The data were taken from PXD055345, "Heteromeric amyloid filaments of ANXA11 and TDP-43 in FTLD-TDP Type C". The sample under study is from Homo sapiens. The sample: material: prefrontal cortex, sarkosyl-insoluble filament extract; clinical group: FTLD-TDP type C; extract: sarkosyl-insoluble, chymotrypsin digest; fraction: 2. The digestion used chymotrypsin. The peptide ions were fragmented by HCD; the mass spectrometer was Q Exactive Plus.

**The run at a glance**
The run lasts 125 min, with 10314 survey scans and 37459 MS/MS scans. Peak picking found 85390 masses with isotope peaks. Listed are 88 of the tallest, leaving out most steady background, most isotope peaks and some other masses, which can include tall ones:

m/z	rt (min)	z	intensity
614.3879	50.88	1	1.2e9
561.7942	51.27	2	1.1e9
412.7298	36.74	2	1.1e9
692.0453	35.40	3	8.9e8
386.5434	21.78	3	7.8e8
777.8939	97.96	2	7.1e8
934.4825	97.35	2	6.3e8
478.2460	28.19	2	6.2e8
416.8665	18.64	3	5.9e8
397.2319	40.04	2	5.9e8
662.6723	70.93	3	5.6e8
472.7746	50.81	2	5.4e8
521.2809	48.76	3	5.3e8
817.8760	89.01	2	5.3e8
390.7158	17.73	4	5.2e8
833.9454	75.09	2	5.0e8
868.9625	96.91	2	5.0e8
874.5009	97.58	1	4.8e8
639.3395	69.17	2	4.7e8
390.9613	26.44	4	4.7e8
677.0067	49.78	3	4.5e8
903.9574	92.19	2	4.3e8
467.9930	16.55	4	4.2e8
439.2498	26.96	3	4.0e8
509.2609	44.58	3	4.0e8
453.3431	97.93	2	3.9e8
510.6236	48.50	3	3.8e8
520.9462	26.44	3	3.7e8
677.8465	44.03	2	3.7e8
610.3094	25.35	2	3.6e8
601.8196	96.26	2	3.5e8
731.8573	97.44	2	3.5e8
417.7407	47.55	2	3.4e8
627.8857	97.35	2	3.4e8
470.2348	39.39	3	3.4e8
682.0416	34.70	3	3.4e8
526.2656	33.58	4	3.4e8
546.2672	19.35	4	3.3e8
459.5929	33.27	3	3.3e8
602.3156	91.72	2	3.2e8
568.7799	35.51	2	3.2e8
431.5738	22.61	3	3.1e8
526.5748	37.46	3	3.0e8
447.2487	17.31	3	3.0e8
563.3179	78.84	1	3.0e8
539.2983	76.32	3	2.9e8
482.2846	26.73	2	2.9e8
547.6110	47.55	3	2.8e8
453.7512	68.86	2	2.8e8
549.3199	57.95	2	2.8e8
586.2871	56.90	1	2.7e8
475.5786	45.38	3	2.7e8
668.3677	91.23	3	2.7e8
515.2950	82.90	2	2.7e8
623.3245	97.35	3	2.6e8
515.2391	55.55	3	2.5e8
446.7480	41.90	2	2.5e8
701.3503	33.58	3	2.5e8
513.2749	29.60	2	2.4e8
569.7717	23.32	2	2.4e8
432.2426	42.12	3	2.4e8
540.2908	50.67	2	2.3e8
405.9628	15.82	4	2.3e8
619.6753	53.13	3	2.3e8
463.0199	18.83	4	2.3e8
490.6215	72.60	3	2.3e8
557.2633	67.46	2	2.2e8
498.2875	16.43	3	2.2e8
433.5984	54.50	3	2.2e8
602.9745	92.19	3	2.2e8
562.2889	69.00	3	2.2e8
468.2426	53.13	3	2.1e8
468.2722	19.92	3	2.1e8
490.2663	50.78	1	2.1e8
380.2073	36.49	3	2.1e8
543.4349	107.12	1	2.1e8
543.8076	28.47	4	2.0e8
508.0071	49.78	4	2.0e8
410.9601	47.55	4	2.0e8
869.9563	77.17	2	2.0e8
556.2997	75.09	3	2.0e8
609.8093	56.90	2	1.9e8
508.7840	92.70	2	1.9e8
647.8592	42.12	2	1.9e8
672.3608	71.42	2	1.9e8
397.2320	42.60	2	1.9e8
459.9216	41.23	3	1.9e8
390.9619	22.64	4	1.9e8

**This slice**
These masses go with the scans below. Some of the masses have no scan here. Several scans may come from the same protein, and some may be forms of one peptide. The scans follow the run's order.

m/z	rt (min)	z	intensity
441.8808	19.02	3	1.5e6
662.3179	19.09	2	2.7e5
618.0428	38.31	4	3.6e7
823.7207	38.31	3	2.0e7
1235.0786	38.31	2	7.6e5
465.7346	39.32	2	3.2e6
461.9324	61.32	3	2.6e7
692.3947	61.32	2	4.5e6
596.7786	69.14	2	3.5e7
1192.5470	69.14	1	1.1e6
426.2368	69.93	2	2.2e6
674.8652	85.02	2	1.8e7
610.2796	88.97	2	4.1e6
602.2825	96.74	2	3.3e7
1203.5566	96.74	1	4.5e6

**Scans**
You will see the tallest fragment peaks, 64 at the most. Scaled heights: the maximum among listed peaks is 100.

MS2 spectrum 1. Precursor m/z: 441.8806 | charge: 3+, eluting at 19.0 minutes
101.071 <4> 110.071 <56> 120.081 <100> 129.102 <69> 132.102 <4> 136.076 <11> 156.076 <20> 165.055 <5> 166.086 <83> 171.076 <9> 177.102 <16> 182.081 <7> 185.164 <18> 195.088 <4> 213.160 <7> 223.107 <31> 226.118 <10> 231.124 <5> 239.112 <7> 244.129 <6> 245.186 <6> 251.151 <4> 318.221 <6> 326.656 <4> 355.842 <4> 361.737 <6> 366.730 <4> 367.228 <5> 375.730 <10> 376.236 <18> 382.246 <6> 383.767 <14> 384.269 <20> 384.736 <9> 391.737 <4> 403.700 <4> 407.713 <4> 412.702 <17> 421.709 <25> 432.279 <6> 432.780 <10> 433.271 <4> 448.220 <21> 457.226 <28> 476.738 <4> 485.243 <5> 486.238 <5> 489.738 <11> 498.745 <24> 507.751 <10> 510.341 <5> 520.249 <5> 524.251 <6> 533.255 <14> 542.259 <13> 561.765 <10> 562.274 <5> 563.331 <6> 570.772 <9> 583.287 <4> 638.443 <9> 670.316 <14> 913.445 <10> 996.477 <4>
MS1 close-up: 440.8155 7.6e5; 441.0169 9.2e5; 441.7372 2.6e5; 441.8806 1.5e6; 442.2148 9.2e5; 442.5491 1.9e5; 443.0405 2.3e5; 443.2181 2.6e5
Assigned peaks:
166.086 → y(1)
223.107 → y(2)
239.112 → b(2)
421.709 → b(8)^2+
913.445 → b(9)
457.226 → b(9)^2+
507.751 → b(10)^2+
412.702 → b(8)-H2O^2+
448.220 → b(9)-H2O^2+
996.477 → b(10)-H2O
498.745 → b(10)-H2O^2+
542.259 → b(11)-H2O^2+
570.772 → b(12)-H2O^2+
110.071 → H immonium
120.081 → F immonium
Top hit: HTSRATSTATSGF
Confidence in the match: 0.99

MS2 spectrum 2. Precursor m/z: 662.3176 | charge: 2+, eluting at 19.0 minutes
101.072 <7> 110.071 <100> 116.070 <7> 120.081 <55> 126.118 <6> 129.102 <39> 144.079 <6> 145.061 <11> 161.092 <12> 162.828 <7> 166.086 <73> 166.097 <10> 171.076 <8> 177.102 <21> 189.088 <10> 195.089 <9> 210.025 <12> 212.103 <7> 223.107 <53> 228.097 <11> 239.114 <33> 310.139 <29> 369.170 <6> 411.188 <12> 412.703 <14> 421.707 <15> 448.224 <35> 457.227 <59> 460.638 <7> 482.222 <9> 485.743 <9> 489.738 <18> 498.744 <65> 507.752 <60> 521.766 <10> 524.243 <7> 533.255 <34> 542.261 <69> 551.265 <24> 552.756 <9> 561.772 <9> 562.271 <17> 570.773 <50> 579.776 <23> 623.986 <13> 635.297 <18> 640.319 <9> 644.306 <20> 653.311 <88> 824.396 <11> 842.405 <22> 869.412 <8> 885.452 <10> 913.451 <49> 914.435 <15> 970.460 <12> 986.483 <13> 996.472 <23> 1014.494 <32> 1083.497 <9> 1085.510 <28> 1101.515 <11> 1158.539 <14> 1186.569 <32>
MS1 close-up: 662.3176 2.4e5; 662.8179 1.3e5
Same neutral mass as scan 1, at another charge and at about the same time. The peaks in common include scan 1's b(2), b(8)^2+, b(9), b(9)^2+, b(10)^2+, y(1) and y(2).
Assigned peaks:
166.086 → y(1)
223.107 → y(2)
310.139 → y(3)
411.188 → y(4)
482.222 → y(5)
1085.510 → y(11)
1186.569 → y(12)
239.114 → b(2)
842.405 → b(8)
421.707 → b(8)^2+
913.451 → b(9)
457.227 → b(9)^2+
1014.494 → b(10)
507.752 → b(10)^2+
1101.515 → b(11)
551.265 → b(11)^2+
1158.539 → b(12)
579.776 → b(12)^2+
824.396 → b(8)-H2O
412.703 → b(8)-H2O^2+
448.224 → b(9)-H2O^2+
996.472 → b(10)-H2O
498.744 → b(10)-H2O^2+
1083.497 → b(11)-H2O
542.261 → b(11)-H2O^2+
570.773 → b(12)-H2O^2+
885.452 → a(9)
653.311 → prec-H2O^2+
145.061 → int SG
161.092 → int TS-CO
171.076 → int TS-H2O
189.088 → int TS
110.071 → H immonium
120.081 → F immonium
Top hit: HTSRATSTATSGF
Confidence in the match: 0.99

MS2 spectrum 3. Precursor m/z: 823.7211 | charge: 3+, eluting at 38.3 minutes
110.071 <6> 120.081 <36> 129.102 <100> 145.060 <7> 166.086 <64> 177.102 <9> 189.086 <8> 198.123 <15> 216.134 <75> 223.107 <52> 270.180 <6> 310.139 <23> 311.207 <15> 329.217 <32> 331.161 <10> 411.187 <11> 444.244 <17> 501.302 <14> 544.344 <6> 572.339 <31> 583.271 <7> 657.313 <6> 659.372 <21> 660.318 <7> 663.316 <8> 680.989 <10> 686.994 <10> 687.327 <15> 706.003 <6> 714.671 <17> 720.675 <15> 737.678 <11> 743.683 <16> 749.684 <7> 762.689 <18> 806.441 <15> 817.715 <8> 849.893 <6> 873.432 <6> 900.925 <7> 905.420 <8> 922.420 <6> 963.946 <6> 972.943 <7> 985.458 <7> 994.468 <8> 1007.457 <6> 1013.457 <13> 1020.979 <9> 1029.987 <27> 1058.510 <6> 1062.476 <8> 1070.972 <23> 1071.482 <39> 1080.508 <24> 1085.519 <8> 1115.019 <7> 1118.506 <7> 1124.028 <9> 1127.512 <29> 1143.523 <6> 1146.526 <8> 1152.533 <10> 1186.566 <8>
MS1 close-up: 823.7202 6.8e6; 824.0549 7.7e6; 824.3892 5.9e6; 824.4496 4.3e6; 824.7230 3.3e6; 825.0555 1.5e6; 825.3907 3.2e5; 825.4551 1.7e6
Against scan 2, the neutral mass is about 1145.52 Da heavier. The peaks in common include scan 2's y(1), y(2), y(3), y(4), y(11) and y(12). Shifted by that mass, divided by the ion's charge: scan 2's b(8)^2+ to 994.468 (b(20)^2+ here), b(9)^2+ to 1029.987 (b(21)^2+ here), b(10)^2+ to 1080.508 (b(22)^2+ here), b(11)^2+ to 1124.028 (b(23)^2+ here), b(12)^2+ to 1152.533 (b(24)^2+ here).
Assigned peaks:
166.086 → y(1)
223.107 → y(2)
310.139 → y(3)
411.187 → y(4)
583.271 → y(6)
1085.519 → y(11)
1186.566 → y(12)
905.420 → y(19)^2+
1013.457 → y(21)^2+
1070.972 → y(22)^2+
1127.512 → y(23)^2+
216.134 → b(2)
329.217 → b(3)
444.244 → b(4)
660.318 → b(6)
873.432 → b(9)
1146.526 → b(12)
994.468 → b(20)^2+
1029.987 → b(21)^2+
1080.508 → b(22)^2+
1124.028 → b(23)^2+
1152.533 → b(24)^2+
1118.506 → y(23)-H2O^2+
198.123 → b(2)-H2O
311.207 → b(3)-H2O
985.458 → b(20)-H2O^2+
1020.979 → b(21)-H2O^2+
1115.019 → b(23)-H2O^2+
1143.523 → b(24)-H2O^2+
817.715 → prec-H2O^3+
145.060 → int SG
189.086 → int TS
110.071 → H immonium
120.081 → F immonium
1071.482 → y(22)^2+ M+1
Top hit: SKIDSEGGVSAN(+0.98)HTSRATSTATSGF
Confidence in the match: 0.95

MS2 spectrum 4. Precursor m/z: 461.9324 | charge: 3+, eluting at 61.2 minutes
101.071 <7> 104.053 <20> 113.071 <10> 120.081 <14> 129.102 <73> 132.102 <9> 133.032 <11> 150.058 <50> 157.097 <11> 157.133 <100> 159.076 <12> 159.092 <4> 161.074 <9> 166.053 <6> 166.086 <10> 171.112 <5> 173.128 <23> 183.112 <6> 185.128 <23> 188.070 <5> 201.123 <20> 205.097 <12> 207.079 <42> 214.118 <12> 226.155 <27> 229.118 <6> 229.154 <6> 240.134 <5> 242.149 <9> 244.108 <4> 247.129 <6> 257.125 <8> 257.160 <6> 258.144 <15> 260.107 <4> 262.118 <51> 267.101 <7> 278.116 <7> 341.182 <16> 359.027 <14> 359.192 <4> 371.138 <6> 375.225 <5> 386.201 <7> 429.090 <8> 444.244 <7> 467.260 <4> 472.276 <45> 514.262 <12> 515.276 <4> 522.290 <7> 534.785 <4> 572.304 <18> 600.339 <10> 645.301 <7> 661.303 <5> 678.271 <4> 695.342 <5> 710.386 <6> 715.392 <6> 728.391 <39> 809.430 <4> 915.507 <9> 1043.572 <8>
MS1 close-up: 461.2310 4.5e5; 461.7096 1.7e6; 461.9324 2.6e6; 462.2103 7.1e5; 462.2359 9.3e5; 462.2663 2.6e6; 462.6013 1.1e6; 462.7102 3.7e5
Assigned peaks:
132.102 → y(1)
247.129 → y(2)
375.225 → y(3)
472.276 → y(4)
715.392 → y(6)
915.507 → y(8)
1043.572 → y(10)
522.290 → y(10)^2+
600.339 → y(12)^2+
185.128 → b(2)
242.149 → b(3)
229.118 → y(2)-H2O
157.133 → a(2)
214.118 → int GVG
341.182 → int KDP
444.244 → int SIKD
Top hit: ALGVGASIKDPKDL
Confidence in the match: 0.99

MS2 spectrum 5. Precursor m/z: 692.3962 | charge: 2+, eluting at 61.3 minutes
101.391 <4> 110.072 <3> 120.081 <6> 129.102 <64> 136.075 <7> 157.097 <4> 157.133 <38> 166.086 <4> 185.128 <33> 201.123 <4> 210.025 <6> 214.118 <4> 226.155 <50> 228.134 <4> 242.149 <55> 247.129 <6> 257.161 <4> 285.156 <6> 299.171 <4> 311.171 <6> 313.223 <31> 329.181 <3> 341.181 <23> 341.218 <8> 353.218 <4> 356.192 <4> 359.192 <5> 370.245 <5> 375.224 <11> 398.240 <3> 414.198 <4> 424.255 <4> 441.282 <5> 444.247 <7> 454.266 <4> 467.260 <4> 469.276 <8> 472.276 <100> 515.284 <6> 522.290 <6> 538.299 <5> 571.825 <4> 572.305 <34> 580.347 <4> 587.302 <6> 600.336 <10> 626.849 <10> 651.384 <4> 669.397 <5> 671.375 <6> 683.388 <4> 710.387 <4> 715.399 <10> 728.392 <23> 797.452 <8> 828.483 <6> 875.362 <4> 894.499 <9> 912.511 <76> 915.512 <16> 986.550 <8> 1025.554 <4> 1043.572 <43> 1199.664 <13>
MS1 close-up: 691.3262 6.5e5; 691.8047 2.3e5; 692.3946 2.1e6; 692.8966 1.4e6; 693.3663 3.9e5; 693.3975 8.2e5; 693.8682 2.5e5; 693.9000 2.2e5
Same neutral mass as scan 4, at another charge and at about the same time. The peaks in common include that scan's y(2), y(3), y(4), y(6), y(8), y(10), y(10)^2+ and y(12)^2+.
Assigned peaks:
247.129 → y(2)
375.224 → y(3)
472.276 → y(4)
587.302 → y(5)
715.399 → y(6)
828.483 → y(7)
915.512 → y(8)
986.550 → y(9)
1043.572 → y(10)
522.290 → y(10)^2+
571.825 → y(11)^2+
1199.664 → y(12)
600.336 → y(12)^2+
185.128 → b(2)
242.149 → b(3)
341.218 → b(4)
398.240 → b(5)
469.276 → b(6)
669.397 → b(8)
912.511 → b(10)
626.849 → b(13)^2+
454.266 → y(4)-H2O
1025.554 → y(10)-H2O
538.299 → b(7)-H2O
651.384 → b(8)-H2O
894.499 → b(10)-H2O
157.133 → a(2)
313.223 → a(4)
370.245 → a(5)
441.282 → a(6)
683.388 → prec-H2O^2+
129.102 → int GV-CO
157.097 → int GV
201.123 → int SI
214.118 → int GVG
226.155 → int PK
228.134 → int VGA
285.156 → int GVGA
329.181 → int GASI
341.181 → int KDP
444.247 → int SIKD
Top hit: ALGVGASIKDPKDL
Confidence in the match: 0.99

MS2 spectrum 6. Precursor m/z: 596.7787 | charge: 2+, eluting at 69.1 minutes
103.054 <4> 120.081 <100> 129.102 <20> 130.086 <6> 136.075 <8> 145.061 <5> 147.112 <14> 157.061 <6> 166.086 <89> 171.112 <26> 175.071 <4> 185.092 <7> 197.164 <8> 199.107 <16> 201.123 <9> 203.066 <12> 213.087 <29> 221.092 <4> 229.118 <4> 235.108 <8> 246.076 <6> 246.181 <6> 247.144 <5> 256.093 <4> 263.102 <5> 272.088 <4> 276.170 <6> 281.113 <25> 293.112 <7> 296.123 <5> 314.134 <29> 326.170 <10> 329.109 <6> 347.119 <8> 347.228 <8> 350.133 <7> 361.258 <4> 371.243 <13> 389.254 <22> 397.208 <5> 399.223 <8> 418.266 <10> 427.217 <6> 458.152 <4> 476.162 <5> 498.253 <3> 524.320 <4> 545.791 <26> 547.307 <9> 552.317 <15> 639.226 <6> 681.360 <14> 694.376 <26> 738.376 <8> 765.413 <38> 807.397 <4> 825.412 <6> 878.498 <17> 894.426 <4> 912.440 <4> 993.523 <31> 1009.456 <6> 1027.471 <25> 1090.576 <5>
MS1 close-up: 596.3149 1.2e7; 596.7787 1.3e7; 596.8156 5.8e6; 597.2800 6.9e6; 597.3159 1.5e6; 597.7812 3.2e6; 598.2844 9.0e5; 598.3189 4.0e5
Assigned peaks:
166.086 → y(1)
281.113 → y(2)
276.170 → b(2)
389.254 → b(3)
552.317 → b(4)
681.360 → b(5)
738.376 → b(6)
825.412 → b(7)
912.440 → b(8)
1027.471 → b(9)
263.102 → y(2)-H2O
350.133 → y(3)-H2O
371.243 → b(3)-H2O
807.397 → b(7)-H2O
894.426 → b(8)-H2O
1009.456 → b(9)-H2O
361.258 → a(3)
524.320 → a(4)
145.061 → int GS
157.061 → int SS-H2O
175.071 → int SS
203.066 → int SD
293.112 → int YE
347.119 → int GSSD
120.081 → F immonium
136.075 → Y immonium
Top hit: KFIYEGSSDF
Confidence in the match: 0.99

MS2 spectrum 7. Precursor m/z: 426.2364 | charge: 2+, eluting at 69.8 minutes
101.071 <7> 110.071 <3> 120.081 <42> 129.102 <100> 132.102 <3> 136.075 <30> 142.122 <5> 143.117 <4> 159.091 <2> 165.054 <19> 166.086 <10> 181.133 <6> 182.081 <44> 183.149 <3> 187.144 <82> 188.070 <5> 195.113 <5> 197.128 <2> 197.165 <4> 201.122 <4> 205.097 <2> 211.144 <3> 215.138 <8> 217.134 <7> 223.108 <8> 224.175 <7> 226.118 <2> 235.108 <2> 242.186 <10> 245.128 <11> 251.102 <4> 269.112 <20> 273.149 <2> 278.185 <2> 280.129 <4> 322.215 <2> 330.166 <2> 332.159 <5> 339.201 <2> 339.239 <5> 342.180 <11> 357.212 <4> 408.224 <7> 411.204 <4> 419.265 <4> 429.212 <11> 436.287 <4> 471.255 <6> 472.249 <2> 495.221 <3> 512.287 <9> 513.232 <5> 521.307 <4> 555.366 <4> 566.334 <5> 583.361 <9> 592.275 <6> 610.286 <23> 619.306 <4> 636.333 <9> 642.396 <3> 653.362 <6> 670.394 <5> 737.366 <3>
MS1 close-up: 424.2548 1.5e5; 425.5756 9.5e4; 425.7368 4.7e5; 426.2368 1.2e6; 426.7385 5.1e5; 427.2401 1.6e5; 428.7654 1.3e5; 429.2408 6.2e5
Assigned peaks:
182.081 → y(1)
269.112 → y(2)
513.232 → y(4)
610.286 → y(5)
242.186 → b(2)
339.239 → b(3)
436.287 → b(4)
583.361 → b(5)
670.394 → b(6)
251.102 → y(2)-H2O
495.221 → y(4)-H2O
592.275 → y(5)-H2O
224.175 → b(2)-H2O
322.215 → b(3)-NH3
419.265 → b(4)-NH3
566.334 → b(5)-NH3
653.362 → b(6)-NH3
555.366 → a(5)
642.396 → a(6)
332.159 → int PFS
342.180 → int PPF
429.212 → int PPFS
120.081 → F immonium
136.075 → Y immonium
Top hit: KLPPFSY
Confidence in the match: 0.99

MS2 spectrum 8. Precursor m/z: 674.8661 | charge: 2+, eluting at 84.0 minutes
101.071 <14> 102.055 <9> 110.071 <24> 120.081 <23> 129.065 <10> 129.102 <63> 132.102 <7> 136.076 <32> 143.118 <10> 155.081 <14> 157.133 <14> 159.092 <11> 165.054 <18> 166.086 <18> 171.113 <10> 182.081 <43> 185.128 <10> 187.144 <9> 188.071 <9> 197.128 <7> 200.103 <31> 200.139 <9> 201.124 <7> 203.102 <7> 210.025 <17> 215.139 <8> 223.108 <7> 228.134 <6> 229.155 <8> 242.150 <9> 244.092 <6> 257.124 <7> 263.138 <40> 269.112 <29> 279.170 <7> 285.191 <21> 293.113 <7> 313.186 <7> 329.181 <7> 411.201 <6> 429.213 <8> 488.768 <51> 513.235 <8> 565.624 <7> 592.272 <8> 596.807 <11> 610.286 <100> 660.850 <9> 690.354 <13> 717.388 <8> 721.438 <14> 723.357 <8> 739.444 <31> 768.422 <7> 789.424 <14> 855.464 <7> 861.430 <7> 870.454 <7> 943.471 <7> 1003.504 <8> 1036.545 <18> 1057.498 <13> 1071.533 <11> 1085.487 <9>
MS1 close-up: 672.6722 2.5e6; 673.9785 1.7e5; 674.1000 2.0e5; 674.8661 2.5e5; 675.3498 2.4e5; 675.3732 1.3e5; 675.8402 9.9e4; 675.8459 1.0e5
Relative to scan 7, this peptide measures about 497.26 Da heavier. Shared peaks include that scan's y(1), y(2), y(4) and y(5). Moved by the same mass: scan 7's b(2) to 739.444 (b(8) here).
Assigned peaks:
182.081 → y(1)
269.112 → y(2)
513.235 → y(4)
610.286 → y(5)
1036.545 → y(9)
129.065 → b(2)
200.103 → b(3)
313.186 → b(4)
739.444 → b(8)
592.272 → y(5)-H2O
721.438 → b(8)-H2O
101.071 → a(2)
285.191 → a(4)
242.150 → int GAI
429.213 → int PPFS
120.081 → F immonium
136.076 → Y immonium
Top hit: AGAIGQKLPPFSY
Confidence in the match: 0.99

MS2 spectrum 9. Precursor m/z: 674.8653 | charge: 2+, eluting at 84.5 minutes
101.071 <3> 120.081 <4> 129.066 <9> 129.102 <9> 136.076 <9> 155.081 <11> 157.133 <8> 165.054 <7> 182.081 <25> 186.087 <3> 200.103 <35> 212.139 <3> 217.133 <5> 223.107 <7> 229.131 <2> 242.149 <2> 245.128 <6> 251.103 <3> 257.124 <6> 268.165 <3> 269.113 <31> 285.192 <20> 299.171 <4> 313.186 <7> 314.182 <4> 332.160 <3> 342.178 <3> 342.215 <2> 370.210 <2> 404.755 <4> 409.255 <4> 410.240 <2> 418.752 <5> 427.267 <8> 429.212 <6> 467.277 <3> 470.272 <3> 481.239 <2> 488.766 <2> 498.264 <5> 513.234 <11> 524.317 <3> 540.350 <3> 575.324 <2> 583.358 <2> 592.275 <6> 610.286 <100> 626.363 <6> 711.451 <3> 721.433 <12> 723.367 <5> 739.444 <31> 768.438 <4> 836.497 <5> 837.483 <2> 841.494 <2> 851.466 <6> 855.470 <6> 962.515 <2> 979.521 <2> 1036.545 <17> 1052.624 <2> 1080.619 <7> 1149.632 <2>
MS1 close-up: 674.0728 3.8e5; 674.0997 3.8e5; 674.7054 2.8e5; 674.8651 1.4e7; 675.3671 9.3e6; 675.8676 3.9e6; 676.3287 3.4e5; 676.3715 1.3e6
Same precursor as scan 8. The peaks in common include scan 8's b(3), b(4), b(8), y(1), y(2), y(4), y(5) and y(9).
Assigned peaks:
182.081 → y(1)
269.113 → y(2)
513.234 → y(4)
610.286 → y(5)
723.367 → y(6)
851.466 → y(7)
979.521 → y(8)
1036.545 → y(9)
1149.632 → y(10)
129.066 → b(2)
200.103 → b(3)
313.186 → b(4)
370.210 → b(5)
498.264 → b(6)
626.363 → b(7)
739.444 → b(8)
836.497 → b(9)
418.752 → b(9)^2+
467.277 → b(10)^2+
1080.619 → b(11)
251.103 → y(2)-H2O
592.275 → y(5)-H2O
481.239 → b(6)-NH3
721.433 → b(8)-H2O
410.240 → b(9)-NH3^2+
101.071 → a(2)
285.192 → a(4)
342.215 → a(5)
470.272 → a(6)
711.451 → a(8)
1052.624 → a(11)
186.087 → int GQ
217.133 → int PF-CO
242.149 → int GAI
245.128 → int PF
299.171 → int IGQ
314.182 → int GQK
332.160 → int PFS
342.178 → int PPF
427.267 → int IGQK
429.212 → int PPFS
120.081 → F immonium
136.076 → Y immonium
Top hit: AGAIGQKLPPFSY
Confidence in the match: 0.99

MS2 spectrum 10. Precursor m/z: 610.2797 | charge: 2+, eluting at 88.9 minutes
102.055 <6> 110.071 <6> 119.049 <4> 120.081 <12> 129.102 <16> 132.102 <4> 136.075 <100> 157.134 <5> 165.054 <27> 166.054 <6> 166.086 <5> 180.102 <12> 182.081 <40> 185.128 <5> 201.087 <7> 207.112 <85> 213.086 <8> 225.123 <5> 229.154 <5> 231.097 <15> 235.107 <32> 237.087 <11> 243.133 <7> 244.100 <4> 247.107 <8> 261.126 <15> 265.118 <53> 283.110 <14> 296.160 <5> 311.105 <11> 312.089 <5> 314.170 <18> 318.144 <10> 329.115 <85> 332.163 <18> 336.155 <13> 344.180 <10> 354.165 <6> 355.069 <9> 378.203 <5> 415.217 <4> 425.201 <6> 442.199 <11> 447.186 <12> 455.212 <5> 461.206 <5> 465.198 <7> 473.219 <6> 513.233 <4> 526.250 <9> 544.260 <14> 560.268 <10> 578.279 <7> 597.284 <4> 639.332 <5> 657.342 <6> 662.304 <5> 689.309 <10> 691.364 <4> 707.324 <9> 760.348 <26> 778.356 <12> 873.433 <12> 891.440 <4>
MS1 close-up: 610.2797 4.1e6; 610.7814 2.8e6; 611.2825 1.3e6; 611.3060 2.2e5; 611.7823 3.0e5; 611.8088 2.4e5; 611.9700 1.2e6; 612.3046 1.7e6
Assigned peaks:
182.081 → y(1)
329.115 → y(2)
442.199 → y(3)
513.233 → y(4)
235.107 → b(2)
336.155 → b(3)
465.198 → b(4)
578.279 → b(5)
707.324 → b(6)
778.356 → b(7)
891.440 → b(8)
265.118 → y(2)-CH4SO
311.105 → y(2)-H2O
378.203 → y(3)-CH4SO
691.364 → y(6)-CH4SO
318.144 → b(3)-H2O
447.186 → b(4)-H2O
560.268 → b(5)-H2O
689.309 → b(6)-H2O
760.348 → b(7)-H2O
873.433 → b(8)-H2O
207.112 → a(2)
157.134 → int AI-CO
185.128 → int AI
201.087 → int EA
213.086 → int TE-H2O
225.123 → int EL-H2O
231.097 → int TE
243.133 → int EL
261.126 → int IM(+15.99)
296.160 → int LEA-H2O
314.170 → int LEA
332.163 → int AIM(+15.99)
344.180 → int TEL
461.206 → int EAIM(+15.99)
473.219 → int TELE
102.055 → E immonium
136.075 → Y immonium
Top hit: AYTELEAIM(+15.99)Y
Confidence in the match: 0.99

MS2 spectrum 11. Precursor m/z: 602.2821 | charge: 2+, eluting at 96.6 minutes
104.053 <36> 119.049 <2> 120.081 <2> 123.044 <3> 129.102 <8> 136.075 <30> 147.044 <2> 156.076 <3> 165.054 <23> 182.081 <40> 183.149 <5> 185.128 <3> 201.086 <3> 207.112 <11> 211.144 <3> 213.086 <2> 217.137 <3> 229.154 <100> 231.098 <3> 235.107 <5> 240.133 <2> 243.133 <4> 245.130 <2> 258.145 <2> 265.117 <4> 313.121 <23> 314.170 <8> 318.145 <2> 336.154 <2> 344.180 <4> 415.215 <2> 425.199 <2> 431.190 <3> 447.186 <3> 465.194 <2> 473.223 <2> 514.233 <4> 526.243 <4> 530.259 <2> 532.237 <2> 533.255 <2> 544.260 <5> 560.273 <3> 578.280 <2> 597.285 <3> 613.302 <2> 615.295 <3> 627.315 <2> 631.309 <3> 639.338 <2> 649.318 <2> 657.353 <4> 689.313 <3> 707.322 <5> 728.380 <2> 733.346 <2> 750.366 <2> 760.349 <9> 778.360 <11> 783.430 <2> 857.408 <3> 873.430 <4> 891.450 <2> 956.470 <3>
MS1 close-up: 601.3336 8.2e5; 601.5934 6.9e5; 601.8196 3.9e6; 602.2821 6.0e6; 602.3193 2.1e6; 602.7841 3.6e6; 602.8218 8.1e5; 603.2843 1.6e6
Against scan 10, the neutral mass is about 16.00 Da lighter. Shared peaks include scan 10's b(2), b(3), b(4), b(5), b(6), b(7), b(8) and y(1). Shifted by that mass: scan 10's y(2) to 313.121.
Assigned peaks:
182.081 → y(1)
313.121 → y(2)
235.107 → b(2)
336.154 → b(3)
465.194 → b(4)
578.280 → b(5)
707.322 → b(6)
778.360 → b(7)
891.450 → b(8)
318.145 → b(3)-H2O
447.186 → b(4)-H2O
560.273 → b(5)-H2O
689.313 → b(6)-H2O
760.349 → b(7)-H2O
873.430 → b(8)-H2O
207.112 → a(2)
750.366 → a(7)
185.128 → int AI
201.086 → int EA
213.086 → int TE-H2O
217.137 → int IM-CO
231.098 → int TE
243.133 → int EL
245.130 → int IM
265.117 → int YT
314.170 → int LEA
344.180 → int TEL
473.223 → int TELE
104.053 → M immonium
136.075 → Y immonium
Top hit: AYTELEAIMY
Confidence in the match: 0.99

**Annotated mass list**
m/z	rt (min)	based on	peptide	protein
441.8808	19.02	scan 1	HTSRATSTATSGF	HSD17B4
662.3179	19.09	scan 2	HTSRATSTATSGF	HSD17B4
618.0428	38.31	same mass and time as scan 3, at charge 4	SKIDSEGGVSAN(+0.98)HTSRATSTATSGF	HSD17B4
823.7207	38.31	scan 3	SKIDSEGGVSAN(+0.98)HTSRATSTATSGF	HSD17B4
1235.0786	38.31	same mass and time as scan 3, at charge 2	SKIDSEGGVSAN(+0.98)HTSRATSTATSGF	HSD17B4
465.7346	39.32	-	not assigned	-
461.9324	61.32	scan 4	ALGVGASIKDPKDL	HSD17B4
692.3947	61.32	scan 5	ALGVGASIKDPKDL	HSD17B4
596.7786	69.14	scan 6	KFIYEGSSDF	HSD17B4
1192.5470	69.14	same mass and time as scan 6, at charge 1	KFIYEGSSDF	HSD17B4
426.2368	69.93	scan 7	KLPPFSY	HSD17B4
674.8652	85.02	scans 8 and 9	AGAIGQKLPPFSY	HSD17B4
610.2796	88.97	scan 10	AYTELEAIM(+15.99)Y	HSD17B4
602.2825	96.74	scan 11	AYTELEAIMY	HSD17B4
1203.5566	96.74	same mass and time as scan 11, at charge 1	AYTELEAIMY	HSD17B4

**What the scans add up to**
- Scans 1, 2, 3, 4, 5, 6, 7, 8, 9, 10 and 11: 7 peptides of Peroxisomal multifunctional enzyme type 2 (HSD17B4, P51659). These scans cover residues 300-371 of its 736 residues.